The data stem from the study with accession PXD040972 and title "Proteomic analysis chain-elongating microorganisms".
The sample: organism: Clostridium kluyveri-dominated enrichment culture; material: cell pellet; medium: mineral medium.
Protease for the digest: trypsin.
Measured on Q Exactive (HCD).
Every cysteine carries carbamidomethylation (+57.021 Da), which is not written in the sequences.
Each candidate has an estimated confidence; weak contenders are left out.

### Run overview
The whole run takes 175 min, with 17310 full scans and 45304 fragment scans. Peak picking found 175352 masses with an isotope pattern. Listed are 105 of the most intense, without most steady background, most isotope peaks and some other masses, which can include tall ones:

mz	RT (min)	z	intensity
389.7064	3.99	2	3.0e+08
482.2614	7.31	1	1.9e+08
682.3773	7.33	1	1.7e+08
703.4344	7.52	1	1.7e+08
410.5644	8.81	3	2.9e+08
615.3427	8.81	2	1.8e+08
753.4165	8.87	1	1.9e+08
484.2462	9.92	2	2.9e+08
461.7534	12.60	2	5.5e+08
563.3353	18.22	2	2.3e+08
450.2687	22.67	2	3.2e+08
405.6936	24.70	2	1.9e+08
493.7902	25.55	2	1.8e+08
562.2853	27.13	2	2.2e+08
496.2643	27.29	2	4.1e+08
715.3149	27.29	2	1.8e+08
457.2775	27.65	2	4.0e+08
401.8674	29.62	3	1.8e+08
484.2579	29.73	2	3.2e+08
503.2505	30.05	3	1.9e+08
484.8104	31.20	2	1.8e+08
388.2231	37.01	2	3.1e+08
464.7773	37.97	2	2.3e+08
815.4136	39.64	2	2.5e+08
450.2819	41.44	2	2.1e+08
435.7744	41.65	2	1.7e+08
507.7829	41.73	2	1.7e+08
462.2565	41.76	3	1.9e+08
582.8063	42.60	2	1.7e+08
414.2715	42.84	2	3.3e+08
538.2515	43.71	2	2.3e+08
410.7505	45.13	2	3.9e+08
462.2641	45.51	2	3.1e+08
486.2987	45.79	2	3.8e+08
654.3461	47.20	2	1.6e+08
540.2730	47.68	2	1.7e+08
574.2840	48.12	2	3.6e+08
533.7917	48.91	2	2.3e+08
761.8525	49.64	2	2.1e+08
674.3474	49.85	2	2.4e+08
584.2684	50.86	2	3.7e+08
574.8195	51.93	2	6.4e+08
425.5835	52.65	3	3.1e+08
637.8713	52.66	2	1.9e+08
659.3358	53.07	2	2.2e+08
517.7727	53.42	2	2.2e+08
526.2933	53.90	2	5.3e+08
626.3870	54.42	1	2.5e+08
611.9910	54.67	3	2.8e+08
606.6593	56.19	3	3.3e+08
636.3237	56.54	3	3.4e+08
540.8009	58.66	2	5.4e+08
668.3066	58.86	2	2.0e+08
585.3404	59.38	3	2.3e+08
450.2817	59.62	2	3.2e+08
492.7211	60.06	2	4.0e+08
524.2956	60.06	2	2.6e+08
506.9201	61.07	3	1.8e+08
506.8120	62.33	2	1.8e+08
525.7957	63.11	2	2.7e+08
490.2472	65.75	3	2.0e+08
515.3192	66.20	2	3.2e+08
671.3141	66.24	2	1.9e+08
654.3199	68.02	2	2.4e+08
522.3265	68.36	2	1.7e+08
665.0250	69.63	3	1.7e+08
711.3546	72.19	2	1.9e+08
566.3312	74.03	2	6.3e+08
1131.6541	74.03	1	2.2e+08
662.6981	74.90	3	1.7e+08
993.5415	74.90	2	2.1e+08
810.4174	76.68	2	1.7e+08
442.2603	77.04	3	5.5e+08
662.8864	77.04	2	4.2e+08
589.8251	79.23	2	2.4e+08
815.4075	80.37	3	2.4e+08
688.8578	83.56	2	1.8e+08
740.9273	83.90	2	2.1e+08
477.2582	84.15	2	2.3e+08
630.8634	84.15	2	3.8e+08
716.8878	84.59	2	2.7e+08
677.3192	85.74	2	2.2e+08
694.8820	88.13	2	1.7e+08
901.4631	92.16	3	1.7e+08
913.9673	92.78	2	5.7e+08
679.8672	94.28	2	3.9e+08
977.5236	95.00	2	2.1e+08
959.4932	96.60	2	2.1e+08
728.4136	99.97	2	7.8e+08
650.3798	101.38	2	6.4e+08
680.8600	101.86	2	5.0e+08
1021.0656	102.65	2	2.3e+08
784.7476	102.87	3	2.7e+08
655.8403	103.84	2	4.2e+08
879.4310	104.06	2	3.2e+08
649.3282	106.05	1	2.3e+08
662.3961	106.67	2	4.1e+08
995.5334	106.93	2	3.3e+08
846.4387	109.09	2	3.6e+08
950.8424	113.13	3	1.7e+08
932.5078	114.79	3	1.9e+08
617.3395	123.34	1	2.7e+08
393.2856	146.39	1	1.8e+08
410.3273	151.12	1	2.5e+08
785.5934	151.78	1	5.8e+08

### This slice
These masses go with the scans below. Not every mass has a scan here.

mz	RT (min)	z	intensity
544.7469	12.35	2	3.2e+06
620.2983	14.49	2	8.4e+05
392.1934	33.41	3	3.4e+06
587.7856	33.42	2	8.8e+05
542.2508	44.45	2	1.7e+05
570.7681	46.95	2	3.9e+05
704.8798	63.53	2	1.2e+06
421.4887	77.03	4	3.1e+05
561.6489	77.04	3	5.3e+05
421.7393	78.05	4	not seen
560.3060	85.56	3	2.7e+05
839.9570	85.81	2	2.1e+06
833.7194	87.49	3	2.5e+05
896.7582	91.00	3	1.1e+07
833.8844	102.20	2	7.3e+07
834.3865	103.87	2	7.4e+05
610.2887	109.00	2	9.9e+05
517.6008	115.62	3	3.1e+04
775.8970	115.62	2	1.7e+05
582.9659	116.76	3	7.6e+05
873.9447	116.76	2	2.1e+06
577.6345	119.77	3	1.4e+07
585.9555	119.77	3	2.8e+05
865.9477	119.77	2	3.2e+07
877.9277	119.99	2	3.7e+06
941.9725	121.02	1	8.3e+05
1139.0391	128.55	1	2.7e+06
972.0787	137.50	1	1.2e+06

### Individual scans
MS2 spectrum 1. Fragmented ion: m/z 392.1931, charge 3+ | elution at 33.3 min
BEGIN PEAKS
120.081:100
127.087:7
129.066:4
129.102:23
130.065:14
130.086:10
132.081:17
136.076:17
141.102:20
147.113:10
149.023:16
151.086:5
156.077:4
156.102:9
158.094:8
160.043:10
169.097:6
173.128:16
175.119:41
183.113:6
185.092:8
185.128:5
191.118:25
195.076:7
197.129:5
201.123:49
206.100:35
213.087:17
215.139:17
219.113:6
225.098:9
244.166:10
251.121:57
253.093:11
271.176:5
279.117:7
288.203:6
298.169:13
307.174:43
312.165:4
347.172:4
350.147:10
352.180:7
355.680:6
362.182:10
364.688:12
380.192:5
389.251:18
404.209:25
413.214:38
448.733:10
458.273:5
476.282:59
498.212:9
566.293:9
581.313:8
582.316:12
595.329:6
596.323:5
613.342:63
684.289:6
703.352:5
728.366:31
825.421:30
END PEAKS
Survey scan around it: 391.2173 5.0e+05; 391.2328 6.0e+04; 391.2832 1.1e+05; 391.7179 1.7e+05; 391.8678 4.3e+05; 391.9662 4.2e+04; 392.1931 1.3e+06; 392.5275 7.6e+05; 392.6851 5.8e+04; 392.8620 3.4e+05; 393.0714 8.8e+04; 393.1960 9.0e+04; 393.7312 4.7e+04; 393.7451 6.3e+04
Call: MFAPDHSTIR
Reliability: 0.99
Competing matches: -
Marked peaks:
175.119 → y1
288.203 → y2
389.251 → y3
476.282 → y4
613.342 → y5
307.174 → y5++
728.366 → y6
364.688 → y6++
825.421 → y7
413.214 → y7++
448.733 → y8++
279.117 → b2
158.094 → y1-NH3
271.176 → y2-NH3
458.273 → y4-H2O
595.329 → y5-H2O
298.169 → y5-H2O++
355.680 → y6-H2O++
404.209 → y7-H2O++
251.121 → a2
141.102 → int. AP-CO
169.097 → int. AP
185.092 → int. PD-CO
191.118 → int. FA-CO
197.129 → int. TI-H2O
213.087 → int. PD
215.139 → int. TI
219.113 → int. FA
225.098 → int. HS
253.093 → int. DH
350.147 → int. PDH
120.081 → imm(F)

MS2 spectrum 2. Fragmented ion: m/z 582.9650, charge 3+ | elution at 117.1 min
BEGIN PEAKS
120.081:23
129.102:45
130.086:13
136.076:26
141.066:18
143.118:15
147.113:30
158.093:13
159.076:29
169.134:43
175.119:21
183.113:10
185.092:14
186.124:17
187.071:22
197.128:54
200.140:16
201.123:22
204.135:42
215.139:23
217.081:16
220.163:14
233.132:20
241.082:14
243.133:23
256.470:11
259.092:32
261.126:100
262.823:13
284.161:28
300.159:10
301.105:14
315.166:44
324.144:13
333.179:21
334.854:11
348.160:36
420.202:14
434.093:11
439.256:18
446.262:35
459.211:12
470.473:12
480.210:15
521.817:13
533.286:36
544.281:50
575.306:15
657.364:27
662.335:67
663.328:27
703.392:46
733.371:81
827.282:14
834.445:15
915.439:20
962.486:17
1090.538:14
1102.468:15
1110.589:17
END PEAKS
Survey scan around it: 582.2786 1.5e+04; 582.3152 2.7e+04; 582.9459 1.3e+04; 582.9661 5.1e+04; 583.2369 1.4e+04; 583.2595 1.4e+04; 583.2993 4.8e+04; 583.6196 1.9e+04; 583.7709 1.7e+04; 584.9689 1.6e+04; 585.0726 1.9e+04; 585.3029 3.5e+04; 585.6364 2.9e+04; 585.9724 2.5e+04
Call: M[Oxidation]LSPVIEEVASELEGK
Reliability: 0.99
Competing matches: -
Marked peaks:
147.113 → y1
204.135 → y2
333.179 → y3
446.262 → y4
575.306 → y5
662.335 → y6
733.371 → y7
1090.538 → y10
261.126 → b2
348.160 → b3
544.281 → b5
657.364 → b6
915.439 → b8
129.102 → y1-H2O
130.086 → y1-NH3
186.124 → y2-H2O
315.166 → y3-H2O
197.128 → b2-CH4SO
284.161 → b3-CH4SO
233.132 → a2
141.066 → int. AS-H2O
159.076 → int. AS
183.113 → int. LS-H2O
185.092 → int. SP
187.071 → int. EG
201.123 → int. LS
215.139 → int. IE-CO
217.081 → int. SE
241.082 → int. EE-H2O
243.133 → int. IE
259.092 → int. EE
439.256 → int. PVIE
459.211 → int. SELE

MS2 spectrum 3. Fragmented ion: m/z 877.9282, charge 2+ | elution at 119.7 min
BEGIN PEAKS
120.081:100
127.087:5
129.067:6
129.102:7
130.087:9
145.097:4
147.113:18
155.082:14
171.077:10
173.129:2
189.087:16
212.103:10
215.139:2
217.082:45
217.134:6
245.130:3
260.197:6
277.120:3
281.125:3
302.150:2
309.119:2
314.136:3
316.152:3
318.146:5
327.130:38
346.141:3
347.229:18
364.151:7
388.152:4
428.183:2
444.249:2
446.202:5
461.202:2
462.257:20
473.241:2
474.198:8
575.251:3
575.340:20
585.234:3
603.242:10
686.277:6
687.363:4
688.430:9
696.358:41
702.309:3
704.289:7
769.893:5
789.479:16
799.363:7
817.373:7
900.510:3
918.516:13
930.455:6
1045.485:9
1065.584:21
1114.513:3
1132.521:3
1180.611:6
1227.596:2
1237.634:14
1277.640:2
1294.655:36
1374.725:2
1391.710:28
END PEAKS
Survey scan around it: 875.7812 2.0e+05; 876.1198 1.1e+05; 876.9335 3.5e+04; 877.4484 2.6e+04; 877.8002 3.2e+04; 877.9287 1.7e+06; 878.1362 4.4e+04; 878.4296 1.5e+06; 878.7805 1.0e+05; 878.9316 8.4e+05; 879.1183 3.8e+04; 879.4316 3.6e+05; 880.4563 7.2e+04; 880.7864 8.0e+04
Call: TDFPGGDFETIIDSIK
Reliability: 0.99
Competing matches: -
Marked peaks:
147.113 → y1
260.197 → y2
347.229 → y3
462.257 → y4
575.340 → y5
688.430 → y6
789.479 → y7
918.516 → y8
1065.584 → y9
1180.611 → y10
1237.634 → y11
1294.655 → y12
1391.710 → y13
696.358 → y13++
769.893 → y14++
217.082 → b2
364.151 → b3
461.202 → b4
575.251 → b6
129.102 → y1-H2O
130.087 → y1-NH3
444.249 → y4-H2O
900.510 → y8-H2O
1277.640 → y12-NH3
346.141 → b3-H2O
189.087 → a2
127.087 → int. PG-CO
155.082 → int. PG
212.103 → int. PGG
215.139 → int. TI
217.134 → int. FP-CO
245.130 → int. FP
277.120 → int. FE
302.150 → int. FPG
316.152 → int. IDS
327.130 → int. PGGD
474.198 → int. PGGDF
603.242 → int. PGGDFE
120.081 → imm(F)

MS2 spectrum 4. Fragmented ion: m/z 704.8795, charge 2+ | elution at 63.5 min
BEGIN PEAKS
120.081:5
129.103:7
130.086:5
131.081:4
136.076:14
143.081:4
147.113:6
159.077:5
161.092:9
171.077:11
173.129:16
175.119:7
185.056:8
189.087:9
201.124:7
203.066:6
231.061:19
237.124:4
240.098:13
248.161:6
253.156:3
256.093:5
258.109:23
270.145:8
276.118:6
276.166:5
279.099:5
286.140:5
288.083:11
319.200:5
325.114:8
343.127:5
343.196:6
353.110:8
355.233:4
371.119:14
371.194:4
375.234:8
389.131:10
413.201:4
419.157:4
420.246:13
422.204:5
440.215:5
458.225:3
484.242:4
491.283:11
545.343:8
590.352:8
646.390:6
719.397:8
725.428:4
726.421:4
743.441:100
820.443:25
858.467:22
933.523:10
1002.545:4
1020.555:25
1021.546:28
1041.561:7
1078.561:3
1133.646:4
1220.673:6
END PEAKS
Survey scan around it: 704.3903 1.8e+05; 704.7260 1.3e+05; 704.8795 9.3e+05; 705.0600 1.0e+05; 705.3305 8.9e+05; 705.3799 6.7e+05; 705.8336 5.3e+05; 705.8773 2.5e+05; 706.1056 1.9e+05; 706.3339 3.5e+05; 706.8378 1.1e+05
Call: TSSLSITEVATATK
Reliability: 0.99
Competing matches: -
Marked peaks:
147.113 → y1
248.161 → y2
319.200 → y3
420.246 → y4
491.283 → y5
590.352 → y6
719.397 → y7
820.443 → y8
933.523 → y9
1020.555 → y10
1133.646 → y11
1220.673 → y12
189.087 → b2
276.118 → b3
129.103 → y1-H2O
130.086 → y1-NH3
1002.545 → y10-H2O
171.077 → b2-H2O
258.109 → b3-H2O
371.194 → b4-H2O
458.225 → b5-H2O
161.092 → a2
343.196 → int. VATA

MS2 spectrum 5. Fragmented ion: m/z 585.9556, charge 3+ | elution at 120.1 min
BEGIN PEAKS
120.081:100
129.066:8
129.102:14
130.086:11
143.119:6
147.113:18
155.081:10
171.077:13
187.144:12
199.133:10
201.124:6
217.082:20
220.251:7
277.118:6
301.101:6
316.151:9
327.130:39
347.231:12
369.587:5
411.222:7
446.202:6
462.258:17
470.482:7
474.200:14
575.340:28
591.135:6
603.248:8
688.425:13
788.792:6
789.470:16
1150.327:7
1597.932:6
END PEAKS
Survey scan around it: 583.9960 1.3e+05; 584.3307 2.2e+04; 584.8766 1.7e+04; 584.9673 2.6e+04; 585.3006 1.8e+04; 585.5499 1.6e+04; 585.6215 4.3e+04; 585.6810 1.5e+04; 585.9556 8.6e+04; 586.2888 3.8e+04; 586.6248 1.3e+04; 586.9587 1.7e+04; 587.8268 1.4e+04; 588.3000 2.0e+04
Call: TDFPGGDFETIIDSIK as its M+1 isotope
Reliability: 0.90
Competing matches: -
Marked peaks:
147.113 → y1
347.231 → y3
462.258 → y4
575.340 → y5
688.425 → y6
789.470 → y7
217.082 → b2
129.102 → y1-H2O
130.086 → y1-NH3
155.081 → int. PG
201.124 → int. SI
277.118 → int. FE
316.151 → int. IDS
327.130 → int. PGGD
474.200 → int. PGGDF
120.081 → imm(F)

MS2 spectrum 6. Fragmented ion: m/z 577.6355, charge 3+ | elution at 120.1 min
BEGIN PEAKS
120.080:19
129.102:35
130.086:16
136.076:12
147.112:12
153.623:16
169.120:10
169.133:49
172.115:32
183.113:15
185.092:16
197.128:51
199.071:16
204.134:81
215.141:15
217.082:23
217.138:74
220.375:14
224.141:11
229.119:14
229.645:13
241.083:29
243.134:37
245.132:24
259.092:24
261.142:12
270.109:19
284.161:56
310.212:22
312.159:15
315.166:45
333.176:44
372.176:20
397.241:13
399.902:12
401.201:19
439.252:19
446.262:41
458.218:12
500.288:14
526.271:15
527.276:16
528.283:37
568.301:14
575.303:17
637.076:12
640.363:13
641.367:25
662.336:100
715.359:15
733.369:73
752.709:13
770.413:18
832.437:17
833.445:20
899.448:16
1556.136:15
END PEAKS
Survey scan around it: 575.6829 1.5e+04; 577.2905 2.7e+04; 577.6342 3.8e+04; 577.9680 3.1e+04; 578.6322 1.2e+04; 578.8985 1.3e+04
Compared with scan 2, the neutral mass is about 15.99 Da lighter. Shared peaks include that scan's y1, y2, y3, y4, y5, y6 and y7. Moved by the same mass: that scan's b2 to 245.132, b5 to 528.283, b6 to 641.367, b8 to 899.448.
Call: MLSPVIEEVASELEGK
Reliability: 0.99
Competing matches: -
Marked peaks:
147.112 → y1
204.134 → y2
333.176 → y3
446.262 → y4
575.303 → y5
662.336 → y6
733.369 → y7
832.437 → y8
245.132 → b2
528.283 → b5
641.367 → b6
770.413 → b7
899.448 → b8
129.102 → y1-H2O
130.086 → y1-NH3
315.166 → y3-H2O
715.359 → y7-H2O
217.138 → a2
500.288 → a5
169.133 → int. PV-CO
185.092 → int. SP
197.128 → int. PV
199.071 → int. SE-H2O
215.141 → int. IE-CO
217.082 → int. SE
229.119 → int. EV
241.083 → int. EE-H2O
243.134 → int. IE
259.092 → int. EE
284.161 → int. SPV
310.212 → int. PVI
372.176 → int. IEE
397.241 → int. LSPV
401.201 → int. ASEL
439.252 → int. PVIE

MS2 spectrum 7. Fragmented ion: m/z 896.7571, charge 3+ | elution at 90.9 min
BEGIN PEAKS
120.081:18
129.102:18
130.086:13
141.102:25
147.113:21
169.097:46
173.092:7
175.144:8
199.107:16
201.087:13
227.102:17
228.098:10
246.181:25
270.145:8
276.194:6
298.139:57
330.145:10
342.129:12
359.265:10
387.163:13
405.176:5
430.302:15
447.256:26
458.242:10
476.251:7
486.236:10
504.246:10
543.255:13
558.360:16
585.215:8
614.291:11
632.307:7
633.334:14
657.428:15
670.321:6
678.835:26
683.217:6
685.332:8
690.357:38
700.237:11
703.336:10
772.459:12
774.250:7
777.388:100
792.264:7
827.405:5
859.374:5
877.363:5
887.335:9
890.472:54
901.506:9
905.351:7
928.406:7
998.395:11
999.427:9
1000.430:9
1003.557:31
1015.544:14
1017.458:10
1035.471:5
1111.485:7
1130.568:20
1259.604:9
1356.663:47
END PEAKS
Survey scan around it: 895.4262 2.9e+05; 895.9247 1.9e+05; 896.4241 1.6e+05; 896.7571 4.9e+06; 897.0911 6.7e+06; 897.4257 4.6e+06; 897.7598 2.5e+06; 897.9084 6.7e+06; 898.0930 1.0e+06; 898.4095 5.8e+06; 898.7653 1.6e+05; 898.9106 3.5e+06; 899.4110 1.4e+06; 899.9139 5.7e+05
Call: EAFGVGAASSSAPAEPEDNEDVQAIVK
Reliability: 0.99
Competing matches: -
Marked peaks:
147.113 → y1
246.181 → y2
359.265 → y3
430.302 → y4
558.360 → y5
657.428 → y6
772.459 → y7
901.506 → y8
1015.544 → y9
1130.568 → y10
1259.604 → y11
1356.663 → y12
678.835 → y12++
827.405 → y15++
201.087 → b2
405.176 → b4
504.246 → b5
632.307 → b7
703.336 → b8
1035.471 → b12
129.102 → y1-H2O
130.086 → y1-NH3
670.321 → y12-NH3++
330.145 → b3-H2O
387.163 → b4-H2O
486.236 → b5-H2O
543.255 → b6-H2O
614.291 → b7-H2O
685.332 → b8-H2O
1017.458 → b12-H2O
173.092 → a2
476.251 → a5
141.102 → int. AP-CO
169.097 → int. AP
199.107 → int. EP-CO
227.102 → int. EP
298.139 → int. PAE
342.129 → int. PED
585.215 → int. PEDNE
700.237 → int. PEDNED
120.081 → imm(F)

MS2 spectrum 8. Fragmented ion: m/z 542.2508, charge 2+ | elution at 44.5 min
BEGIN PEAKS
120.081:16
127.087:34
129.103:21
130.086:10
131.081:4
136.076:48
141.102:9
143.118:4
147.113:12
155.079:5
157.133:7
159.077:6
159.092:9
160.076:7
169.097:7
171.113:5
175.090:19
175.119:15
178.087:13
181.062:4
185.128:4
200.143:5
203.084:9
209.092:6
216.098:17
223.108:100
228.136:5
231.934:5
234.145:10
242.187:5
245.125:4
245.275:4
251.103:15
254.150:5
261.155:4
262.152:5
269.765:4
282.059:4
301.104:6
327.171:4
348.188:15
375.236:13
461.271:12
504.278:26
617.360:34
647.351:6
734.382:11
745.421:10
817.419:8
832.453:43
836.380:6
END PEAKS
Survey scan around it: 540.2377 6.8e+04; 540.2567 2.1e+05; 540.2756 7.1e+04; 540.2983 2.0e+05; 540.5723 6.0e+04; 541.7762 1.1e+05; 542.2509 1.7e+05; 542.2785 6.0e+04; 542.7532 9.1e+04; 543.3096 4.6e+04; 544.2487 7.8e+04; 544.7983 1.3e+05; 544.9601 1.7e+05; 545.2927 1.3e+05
Call: AMM[Oxidation]SWINSK
Reliability: 0.98
Competing matches: -
Marked peaks:
147.113 → y1
234.145 → y2
348.188 → y3
461.271 → y4
647.351 → y5
734.382 → y6
203.084 → b2
129.103 → y1-H2O
130.086 → y1-NH3
817.419 → y7-CH4SO
175.090 → a2
159.092 → imm(W)

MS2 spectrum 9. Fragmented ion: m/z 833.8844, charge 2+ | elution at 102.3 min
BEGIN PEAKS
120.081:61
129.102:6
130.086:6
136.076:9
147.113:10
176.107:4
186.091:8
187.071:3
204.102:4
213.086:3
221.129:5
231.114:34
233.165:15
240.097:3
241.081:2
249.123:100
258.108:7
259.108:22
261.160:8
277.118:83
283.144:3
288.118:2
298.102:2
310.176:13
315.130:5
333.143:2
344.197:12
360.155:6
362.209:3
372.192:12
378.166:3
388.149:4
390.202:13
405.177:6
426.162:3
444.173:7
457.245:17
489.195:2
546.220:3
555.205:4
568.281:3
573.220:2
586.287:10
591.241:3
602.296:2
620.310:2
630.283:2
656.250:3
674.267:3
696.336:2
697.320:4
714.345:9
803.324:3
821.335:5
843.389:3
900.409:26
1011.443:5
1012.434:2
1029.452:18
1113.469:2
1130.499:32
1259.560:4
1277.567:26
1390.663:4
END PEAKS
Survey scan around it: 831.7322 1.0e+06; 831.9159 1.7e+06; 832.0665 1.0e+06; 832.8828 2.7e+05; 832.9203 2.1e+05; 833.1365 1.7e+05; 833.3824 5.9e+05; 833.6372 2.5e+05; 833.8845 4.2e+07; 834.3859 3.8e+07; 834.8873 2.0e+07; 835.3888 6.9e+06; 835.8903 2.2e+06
Call: EFIFTEGEQEFYK
Reliability: 0.99
Competing matches: -
Marked peaks:
147.113 → y1
310.176 → y2
457.245 → y3
586.287 → y4
714.345 → y5
843.389 → y6
900.409 → y7
1029.452 → y8
1130.499 → y9
1277.567 → y10
1390.663 → y11
277.118 → b2
390.202 → b3
129.102 → y1-H2O
130.086 → y1-NH3
568.281 → y4-H2O
696.336 → y5-H2O
697.320 → y5-NH3
1011.443 → y8-H2O
1012.434 → y8-NH3
1113.469 → y9-NH3
1259.560 → y10-H2O
630.283 → y10-H2O++
259.108 → b2-H2O
372.192 → b3-H2O
620.310 → b5-H2O
249.123 → a2
362.209 → a3
187.071 → int. EG
233.165 → int. FI-CO
240.097 → int. EQ-H2O
258.108 → int. EQ
261.160 → int. FI
288.118 → int. TEG
315.130 → int. GEQ
360.155 → int. FTE-H2O
378.166 → int. FTE
405.177 → int. QEF
444.173 → int. EGEQ
120.081 → imm(F)
136.076 → imm(Y)

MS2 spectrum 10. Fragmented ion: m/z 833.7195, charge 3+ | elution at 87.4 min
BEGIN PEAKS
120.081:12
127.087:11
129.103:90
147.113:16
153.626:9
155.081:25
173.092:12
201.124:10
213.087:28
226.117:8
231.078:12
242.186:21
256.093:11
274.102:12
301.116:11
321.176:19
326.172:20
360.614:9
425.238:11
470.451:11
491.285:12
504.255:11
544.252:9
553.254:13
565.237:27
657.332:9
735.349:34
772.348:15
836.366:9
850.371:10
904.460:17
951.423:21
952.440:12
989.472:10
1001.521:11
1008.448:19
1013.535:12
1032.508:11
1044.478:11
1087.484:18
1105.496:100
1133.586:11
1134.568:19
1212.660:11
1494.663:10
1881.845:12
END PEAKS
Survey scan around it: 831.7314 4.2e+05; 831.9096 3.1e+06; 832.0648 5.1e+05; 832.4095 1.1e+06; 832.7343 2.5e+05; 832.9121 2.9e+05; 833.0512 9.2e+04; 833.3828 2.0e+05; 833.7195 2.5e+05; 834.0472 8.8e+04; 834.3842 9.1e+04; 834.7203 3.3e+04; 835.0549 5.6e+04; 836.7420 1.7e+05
Call: LKPDIVTMDMTM[Oxidation]PGTDGIECTR as its M+2 isotope
Reliability: 0.45
Competing matches: LKPDIVTMDM[Oxidation]TMPGTDGIECTR as its M+2 isotope (0.45)
These differ only in where the modification sits.
Marked peaks, assuming the first:
565.237 → y4
735.349 → y6
850.371 → y7
951.423 → y8
1008.448 → y9
1105.496 → y10
553.254 → y10++
242.186 → b2
1013.535 → b9
1087.484 → y10-H2O
544.252 → y10-H2O++
256.093 → int. GTD-H2O
274.102 → int. GTD
326.172 → int. PDI
425.238 → int. PDIV
657.332 → int. PDIVTM

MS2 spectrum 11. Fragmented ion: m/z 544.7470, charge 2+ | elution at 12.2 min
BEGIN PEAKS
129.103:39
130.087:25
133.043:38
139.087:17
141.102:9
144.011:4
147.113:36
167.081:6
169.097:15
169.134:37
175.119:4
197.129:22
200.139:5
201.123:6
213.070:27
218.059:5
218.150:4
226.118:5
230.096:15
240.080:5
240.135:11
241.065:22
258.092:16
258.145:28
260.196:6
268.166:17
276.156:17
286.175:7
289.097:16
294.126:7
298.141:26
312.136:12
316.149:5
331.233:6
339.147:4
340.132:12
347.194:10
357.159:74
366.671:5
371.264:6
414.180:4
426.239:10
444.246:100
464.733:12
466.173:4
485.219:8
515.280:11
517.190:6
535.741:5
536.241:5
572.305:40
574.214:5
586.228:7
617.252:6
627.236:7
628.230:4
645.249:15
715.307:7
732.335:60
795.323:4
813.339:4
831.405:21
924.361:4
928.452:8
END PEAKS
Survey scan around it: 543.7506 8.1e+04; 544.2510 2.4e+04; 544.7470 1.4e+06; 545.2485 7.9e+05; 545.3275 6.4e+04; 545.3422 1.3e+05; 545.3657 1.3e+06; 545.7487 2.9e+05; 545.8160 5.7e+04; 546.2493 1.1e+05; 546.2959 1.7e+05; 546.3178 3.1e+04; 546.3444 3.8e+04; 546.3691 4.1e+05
Call: CPVCGAPAEK
Reliability: 0.99
Competing matches: -
Marked peaks:
147.113 → y1
276.156 → y2
347.194 → y3
444.246 → y4
515.280 → y5
258.145 → y5++
572.305 → y6
732.335 → y7
366.671 → y7++
831.405 → y8
928.452 → y9
464.733 → y9++
258.092 → b2
357.159 → b3
517.190 → b4
574.214 → b5
645.249 → b6
813.339 → b8
129.103 → y1-H2O
130.087 → y1-NH3
426.239 → y4-H2O
715.307 → y7-NH3
240.080 → b2-H2O
339.147 → b3-H2O
627.236 → b6-H2O
795.323 → b8-H2O
133.043 → a1
230.096 → a2
617.252 → a6
535.741 → parent-H2O++
141.102 → int. AP-CO
169.097 → int. AP
169.134 → int. PV-CO
197.129 → int. PV
218.059 → int. CG
226.118 → int. GAP
240.135 → int. APA
289.097 → int. CGA
298.141 → int. PAE
414.180 → int. PVCG
485.219 → int. PVCGA
536.241 → parent-H2O++ 13C

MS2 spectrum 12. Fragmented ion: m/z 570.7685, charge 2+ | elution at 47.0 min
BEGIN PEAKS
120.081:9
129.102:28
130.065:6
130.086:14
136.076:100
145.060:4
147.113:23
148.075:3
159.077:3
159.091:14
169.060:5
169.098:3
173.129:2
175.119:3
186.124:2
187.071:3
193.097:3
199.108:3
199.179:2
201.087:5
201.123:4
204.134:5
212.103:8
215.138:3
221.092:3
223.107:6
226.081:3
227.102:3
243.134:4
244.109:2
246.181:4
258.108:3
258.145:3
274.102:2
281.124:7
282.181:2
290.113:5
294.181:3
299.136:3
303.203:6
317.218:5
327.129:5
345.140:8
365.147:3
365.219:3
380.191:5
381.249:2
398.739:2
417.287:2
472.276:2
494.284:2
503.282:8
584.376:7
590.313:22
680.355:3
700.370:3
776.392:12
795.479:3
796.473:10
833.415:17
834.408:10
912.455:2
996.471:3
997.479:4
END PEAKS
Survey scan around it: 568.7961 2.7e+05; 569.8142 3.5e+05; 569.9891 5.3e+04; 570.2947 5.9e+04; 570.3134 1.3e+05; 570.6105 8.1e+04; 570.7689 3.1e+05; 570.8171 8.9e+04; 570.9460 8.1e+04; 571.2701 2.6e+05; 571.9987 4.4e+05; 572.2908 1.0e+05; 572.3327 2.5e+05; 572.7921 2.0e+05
Call: GSYGWSGEAVK
Reliability: 0.99
Competing matches: -
Marked peaks:
147.113 → y1
246.181 → y2
317.218 → y3
503.282 → y5
590.313 → y6
776.392 → y7
833.415 → y8
996.471 → y9
145.060 → b2
365.147 → b4
129.102 → y1-H2O
130.086 → y1-NH3
290.113 → b3-H2O
159.077 → int. GE-CO
169.060 → int. GE-H2O
187.071 → int. GE
193.097 → int. YG-CO
201.087 → int. EA
221.092 → int. YG
244.109 → int. GW
258.108 → int. GEA
274.102 → int. SGE
345.140 → int. SGEA
136.076 → imm(Y)
159.091 → imm(W)
997.479 → y9 13C

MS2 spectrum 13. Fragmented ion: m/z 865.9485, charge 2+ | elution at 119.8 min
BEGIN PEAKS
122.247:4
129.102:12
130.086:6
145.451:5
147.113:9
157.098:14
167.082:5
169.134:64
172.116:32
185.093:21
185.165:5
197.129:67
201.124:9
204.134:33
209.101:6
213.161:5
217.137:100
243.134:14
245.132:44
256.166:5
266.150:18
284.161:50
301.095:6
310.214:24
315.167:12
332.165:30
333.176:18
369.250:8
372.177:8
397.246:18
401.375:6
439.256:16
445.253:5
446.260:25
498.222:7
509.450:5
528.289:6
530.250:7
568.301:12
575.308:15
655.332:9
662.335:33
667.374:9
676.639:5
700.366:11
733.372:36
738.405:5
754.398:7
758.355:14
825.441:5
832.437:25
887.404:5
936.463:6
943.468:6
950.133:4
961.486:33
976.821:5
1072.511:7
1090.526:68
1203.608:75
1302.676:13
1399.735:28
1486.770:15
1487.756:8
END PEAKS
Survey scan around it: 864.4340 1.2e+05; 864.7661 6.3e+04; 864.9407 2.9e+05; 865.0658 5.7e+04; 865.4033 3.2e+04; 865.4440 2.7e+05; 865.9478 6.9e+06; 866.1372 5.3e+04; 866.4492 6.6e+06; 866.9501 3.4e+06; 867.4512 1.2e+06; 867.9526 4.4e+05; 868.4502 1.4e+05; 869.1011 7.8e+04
The same neutral mass as scan 6, at another charge and at about the same time. The peaks in common include scan 6's y1, y2, y3, y4, y5, y6, y7 and y8.
Call: MLSPVIEEVASELEGK
Reliability: 0.99
Competing matches: -
Marked peaks:
147.113 → y1
204.134 → y2
333.176 → y3
446.260 → y4
575.308 → y5
662.335 → y6
733.372 → y7
832.437 → y8
961.486 → y9
1090.526 → y10
1203.608 → y11
1302.676 → y12
1399.735 → y13
700.366 → y13++
1486.770 → y14
245.132 → b2
332.165 → b3
528.289 → b5
129.102 → y1-H2O
130.086 → y1-NH3
315.167 → y3-H2O
943.468 → y9-H2O
1072.511 → y10-H2O
217.137 → a2
157.098 → int. SP-CO
167.082 → int. SP-H2O
169.134 → int. PV-CO
185.093 → int. SP
185.165 → int. VI-CO
197.129 → int. PV
201.124 → int. LS
213.161 → int. VI
243.134 → int. IE
266.150 → int. SPV-H2O
284.161 → int. SPV
310.214 → int. PVI
372.177 → int. IEE
397.246 → int. LSPV
439.256 → int. PVIE
568.301 → int. PVIEE

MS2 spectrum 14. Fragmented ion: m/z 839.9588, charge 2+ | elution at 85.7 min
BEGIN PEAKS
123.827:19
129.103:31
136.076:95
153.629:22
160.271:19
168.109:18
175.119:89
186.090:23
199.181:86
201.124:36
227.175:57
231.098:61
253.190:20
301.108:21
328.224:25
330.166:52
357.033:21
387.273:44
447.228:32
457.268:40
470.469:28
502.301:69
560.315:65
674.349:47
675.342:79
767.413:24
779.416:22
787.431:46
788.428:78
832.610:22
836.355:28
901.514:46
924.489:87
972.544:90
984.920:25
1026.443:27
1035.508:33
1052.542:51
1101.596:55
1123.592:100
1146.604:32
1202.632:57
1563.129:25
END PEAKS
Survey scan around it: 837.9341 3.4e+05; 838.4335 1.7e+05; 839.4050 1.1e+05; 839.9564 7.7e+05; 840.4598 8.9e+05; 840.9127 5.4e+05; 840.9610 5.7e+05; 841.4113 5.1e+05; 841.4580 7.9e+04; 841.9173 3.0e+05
Call: IITEVAQHLGDDIVR
Reliability: 0.99
Competing matches: -
Marked peaks:
175.119 → y1
387.273 → y3
502.301 → y4
674.349 → y6
787.431 → y7
924.489 → y8
1052.542 → y9
1123.592 → y10
227.175 → b2
328.224 → b3
457.268 → b4
199.181 → a2
330.166 → int. TEV

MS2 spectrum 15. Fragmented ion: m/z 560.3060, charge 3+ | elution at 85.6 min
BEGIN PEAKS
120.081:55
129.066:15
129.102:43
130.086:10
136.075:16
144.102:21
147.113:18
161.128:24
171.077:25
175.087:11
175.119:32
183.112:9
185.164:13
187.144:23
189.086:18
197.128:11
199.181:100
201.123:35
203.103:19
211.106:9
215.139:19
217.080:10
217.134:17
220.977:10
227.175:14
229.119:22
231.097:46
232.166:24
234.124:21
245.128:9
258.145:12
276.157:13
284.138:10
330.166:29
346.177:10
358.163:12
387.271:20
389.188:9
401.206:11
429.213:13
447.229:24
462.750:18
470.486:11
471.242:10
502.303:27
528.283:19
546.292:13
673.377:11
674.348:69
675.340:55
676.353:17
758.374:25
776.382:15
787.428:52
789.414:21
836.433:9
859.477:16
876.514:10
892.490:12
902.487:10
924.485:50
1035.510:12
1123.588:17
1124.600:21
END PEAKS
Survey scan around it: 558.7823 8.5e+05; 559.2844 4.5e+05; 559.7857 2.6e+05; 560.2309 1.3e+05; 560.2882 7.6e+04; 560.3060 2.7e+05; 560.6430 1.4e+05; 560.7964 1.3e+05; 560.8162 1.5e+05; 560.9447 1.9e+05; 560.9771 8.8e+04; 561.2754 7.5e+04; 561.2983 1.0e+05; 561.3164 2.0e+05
Same neutral mass as scan 14, at another charge and at about the same time. Shared peaks include scan 14's b2, y1, y3, y4, y6, y7, y8 and y10.
Call: IITEVAQHLGDDIVR
Reliability: 0.90
Competing matches: -
Marked peaks:
175.119 → y1
387.271 → y3
502.303 → y4
674.348 → y6
787.428 → y7
924.485 → y8
462.750 → y8++
1123.588 → y10
676.353 → y12++
227.175 → b2
892.490 → b8
199.181 → a2
330.166 → int. TEV
401.206 → int. TEVA
1124.600 → y10 13C

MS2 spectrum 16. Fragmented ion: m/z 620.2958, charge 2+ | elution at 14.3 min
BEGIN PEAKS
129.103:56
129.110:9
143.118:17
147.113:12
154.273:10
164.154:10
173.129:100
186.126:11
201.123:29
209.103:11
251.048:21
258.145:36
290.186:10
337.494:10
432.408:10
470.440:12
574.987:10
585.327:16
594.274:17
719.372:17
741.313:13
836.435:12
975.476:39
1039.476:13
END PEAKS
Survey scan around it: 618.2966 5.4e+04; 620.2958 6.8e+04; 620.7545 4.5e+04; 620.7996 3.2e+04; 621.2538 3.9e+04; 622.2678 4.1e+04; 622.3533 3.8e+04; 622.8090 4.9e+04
Call: TVGLQM[Oxidation]GSSSEK
Reliability: 0.90
Competing matches: -
Marked peaks:
147.113 → y1
594.274 → y6
741.313 → y7
1039.476 → y10
201.123 → b2
258.145 → b3
129.103 → y1-H2O
975.476 → y10-CH4SO
173.129 → a2

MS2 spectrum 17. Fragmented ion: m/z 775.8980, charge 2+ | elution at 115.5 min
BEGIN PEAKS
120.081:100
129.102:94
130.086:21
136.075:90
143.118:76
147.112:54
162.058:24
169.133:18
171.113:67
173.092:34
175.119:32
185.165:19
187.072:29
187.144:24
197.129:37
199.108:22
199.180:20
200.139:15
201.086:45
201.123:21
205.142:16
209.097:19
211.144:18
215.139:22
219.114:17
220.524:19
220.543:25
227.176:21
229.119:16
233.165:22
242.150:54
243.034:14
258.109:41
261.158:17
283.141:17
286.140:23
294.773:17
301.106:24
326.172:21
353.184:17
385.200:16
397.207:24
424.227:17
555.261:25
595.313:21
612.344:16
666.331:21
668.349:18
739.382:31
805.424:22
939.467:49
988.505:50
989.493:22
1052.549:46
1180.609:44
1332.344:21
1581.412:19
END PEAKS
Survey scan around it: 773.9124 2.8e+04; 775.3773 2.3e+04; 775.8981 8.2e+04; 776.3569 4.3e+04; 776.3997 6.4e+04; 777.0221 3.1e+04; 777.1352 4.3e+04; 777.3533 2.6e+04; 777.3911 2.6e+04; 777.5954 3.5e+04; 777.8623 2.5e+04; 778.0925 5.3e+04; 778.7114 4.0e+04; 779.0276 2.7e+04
Call: GLAEGALAEALNYMK
Reliability: 0.99
Competing matches: -
Marked peaks:
147.112 → y1
555.261 → y4
668.349 → y5
739.382 → y6
939.467 → y8
1052.549 → y9
1180.609 → y11
171.113 → b2
242.150 → b3
612.344 → b7
129.102 → y1-H2O
130.086 → y1-NH3
353.184 → b4-H2O
143.118 → a2
258.109 → int. AEG
136.075 → imm(Y)

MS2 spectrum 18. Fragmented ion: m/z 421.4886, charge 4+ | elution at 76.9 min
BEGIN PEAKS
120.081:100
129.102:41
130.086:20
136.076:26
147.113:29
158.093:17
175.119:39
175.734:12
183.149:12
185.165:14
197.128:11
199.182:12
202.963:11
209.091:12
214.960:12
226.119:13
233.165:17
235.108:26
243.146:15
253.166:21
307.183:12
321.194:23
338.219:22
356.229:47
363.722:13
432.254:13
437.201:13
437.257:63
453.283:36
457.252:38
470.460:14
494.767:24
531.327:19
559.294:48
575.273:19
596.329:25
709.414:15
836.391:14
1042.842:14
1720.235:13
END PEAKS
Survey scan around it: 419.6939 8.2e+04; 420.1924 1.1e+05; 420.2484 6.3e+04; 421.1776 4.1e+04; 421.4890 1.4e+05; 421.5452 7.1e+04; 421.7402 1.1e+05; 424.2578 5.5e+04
Call: NKLPIEDFLRPQGR
Reliability: 0.99
Competing matches: -
Marked peaks:
175.119 → y1
457.252 → y4
307.183 → y5++
363.722 → y6++
437.257 → y7++
494.767 → y8++
559.294 → y9++
243.146 → b2
356.229 → b3
453.283 → b4
158.093 → y1-NH3
596.329 → y5-NH3
709.414 → y6-NH3
226.119 → b2-NH3
338.219 → b3-H2O
120.081 → imm(F)

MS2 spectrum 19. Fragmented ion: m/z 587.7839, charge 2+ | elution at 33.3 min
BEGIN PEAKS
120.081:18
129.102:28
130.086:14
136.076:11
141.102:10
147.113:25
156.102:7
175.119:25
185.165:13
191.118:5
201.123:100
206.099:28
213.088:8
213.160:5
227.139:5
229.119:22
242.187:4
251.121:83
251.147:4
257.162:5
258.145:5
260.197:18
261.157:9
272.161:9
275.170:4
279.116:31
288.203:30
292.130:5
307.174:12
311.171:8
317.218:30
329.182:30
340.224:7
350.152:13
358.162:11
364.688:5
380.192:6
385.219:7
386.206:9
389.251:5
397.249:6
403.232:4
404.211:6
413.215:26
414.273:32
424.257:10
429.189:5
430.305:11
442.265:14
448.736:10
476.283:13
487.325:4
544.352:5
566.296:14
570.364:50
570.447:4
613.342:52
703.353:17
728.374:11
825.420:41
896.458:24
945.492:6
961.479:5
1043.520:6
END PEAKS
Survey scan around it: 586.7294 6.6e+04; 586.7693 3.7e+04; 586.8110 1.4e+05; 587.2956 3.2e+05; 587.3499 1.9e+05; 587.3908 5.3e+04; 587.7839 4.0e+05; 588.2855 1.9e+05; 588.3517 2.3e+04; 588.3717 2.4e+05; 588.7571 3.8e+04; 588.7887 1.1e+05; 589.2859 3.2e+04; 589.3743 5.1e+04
The same neutral mass as scan 1, in a different charge state and at about the same time. Recurring here: scan 1's y4, y5, y5++, y6, y6++, y7, y7++ and y8++.
Call: MFAPDHSTIR
Reliability: 0.99
Competing matches: -
Marked peaks:
175.119 → y1
288.203 → y2
389.251 → y3
476.283 → y4
613.342 → y5
307.174 → y5++
728.374 → y6
364.688 → y6++
825.420 → y7
413.215 → y7++
896.458 → y8
448.736 → y8++
1043.520 → y9
279.116 → b2
350.152 → b3
404.211 → y7-H2O++
251.121 → a2
120.081 → imm(F)

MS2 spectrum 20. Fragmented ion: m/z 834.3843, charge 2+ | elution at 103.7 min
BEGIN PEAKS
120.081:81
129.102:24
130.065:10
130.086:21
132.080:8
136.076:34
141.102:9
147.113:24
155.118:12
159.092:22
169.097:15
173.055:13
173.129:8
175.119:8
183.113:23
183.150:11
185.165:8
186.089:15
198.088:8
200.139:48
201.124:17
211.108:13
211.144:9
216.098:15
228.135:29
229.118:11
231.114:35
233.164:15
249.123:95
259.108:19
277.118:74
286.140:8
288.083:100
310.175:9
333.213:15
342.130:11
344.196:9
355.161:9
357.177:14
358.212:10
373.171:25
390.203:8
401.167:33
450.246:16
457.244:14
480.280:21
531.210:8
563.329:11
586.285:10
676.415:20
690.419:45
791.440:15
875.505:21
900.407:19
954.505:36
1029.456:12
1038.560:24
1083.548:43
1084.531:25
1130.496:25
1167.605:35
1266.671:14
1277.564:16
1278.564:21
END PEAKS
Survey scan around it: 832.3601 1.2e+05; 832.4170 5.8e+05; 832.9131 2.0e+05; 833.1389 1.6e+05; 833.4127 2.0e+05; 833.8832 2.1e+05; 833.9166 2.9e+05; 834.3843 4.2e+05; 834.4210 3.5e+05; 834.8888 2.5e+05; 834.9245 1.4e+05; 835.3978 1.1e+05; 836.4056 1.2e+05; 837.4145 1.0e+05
Call: EFIFTEGEQEFYK as its M+1 isotope
Reliability: 0.99
Competing matches: -
Marked peaks:
147.113 → y1
310.175 → y2
457.244 → y3
586.285 → y4
900.407 → y7
1029.456 → y8
1130.496 → y9
1277.564 → y10
277.118 → b2
390.203 → b3
129.102 → y1-H2O
130.086 → y1-NH3
259.108 → b2-H2O
249.123 → a2
120.081 → imm(F)
136.076 → imm(Y)
1278.564 → y10 13C

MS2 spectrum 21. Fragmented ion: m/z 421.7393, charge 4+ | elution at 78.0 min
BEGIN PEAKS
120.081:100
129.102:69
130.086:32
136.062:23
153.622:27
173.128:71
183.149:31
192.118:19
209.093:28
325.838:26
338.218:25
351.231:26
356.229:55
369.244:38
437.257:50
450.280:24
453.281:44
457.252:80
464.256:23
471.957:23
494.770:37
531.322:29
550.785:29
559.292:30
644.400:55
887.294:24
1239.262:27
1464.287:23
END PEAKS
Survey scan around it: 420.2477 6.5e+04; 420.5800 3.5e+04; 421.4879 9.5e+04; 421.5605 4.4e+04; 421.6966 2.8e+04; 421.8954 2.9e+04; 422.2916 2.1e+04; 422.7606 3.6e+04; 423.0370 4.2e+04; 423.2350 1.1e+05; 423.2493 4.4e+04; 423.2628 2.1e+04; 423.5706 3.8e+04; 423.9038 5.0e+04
Call: NKLPIEDFLRPQGR as its M+1 isotope
Reliability: 0.90
Competing matches: -
Marked peaks:
457.252 → y4
437.257 → y7++
494.770 → y8++
559.292 → y9++
356.229 → b3
453.281 → b4
338.218 → b3-H2O
120.081 → imm(F)

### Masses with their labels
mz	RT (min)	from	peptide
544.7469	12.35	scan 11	CPVCGAPAEK
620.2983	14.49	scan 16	TVGLQM[Oxidation]GSSSEK
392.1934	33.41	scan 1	MFAPDHSTIR
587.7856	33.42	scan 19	MFAPDHSTIR
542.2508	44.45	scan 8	AMM[Oxidation]SWINSK
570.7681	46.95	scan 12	GSYGWSGEAVK
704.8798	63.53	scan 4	TSSLSITEVATATK
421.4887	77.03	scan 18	NKLPIEDFLRPQGR
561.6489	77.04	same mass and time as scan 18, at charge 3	NKLPIEDFLRPQGR
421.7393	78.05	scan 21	NKLPIEDFLRPQGR as its M+1 isotope
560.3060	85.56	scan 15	IITEVAQHLGDDIVR
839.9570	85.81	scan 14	IITEVAQHLGDDIVR
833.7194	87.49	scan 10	LKPDIVTMDMTM[Oxidation]PGTDGIECTR as its M+2 isotope (site uncertain)
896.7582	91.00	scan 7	EAFGVGAASSSAPAEPEDNEDVQAIVK
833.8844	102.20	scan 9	EFIFTEGEQEFYK
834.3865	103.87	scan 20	EFIFTEGEQEFYK as its M+1 isotope
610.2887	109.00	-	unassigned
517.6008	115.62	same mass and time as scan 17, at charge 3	GLAEGALAEALNYMK
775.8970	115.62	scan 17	GLAEGALAEALNYMK
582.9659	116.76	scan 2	M[Oxidation]LSPVIEEVASELEGK
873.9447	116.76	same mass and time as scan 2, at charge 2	M[Oxidation]LSPVIEEVASELEGK
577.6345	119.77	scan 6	MLSPVIEEVASELEGK
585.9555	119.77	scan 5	TDFPGGDFETIIDSIK as its M+1 isotope
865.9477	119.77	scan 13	MLSPVIEEVASELEGK
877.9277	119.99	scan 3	TDFPGGDFETIIDSIK
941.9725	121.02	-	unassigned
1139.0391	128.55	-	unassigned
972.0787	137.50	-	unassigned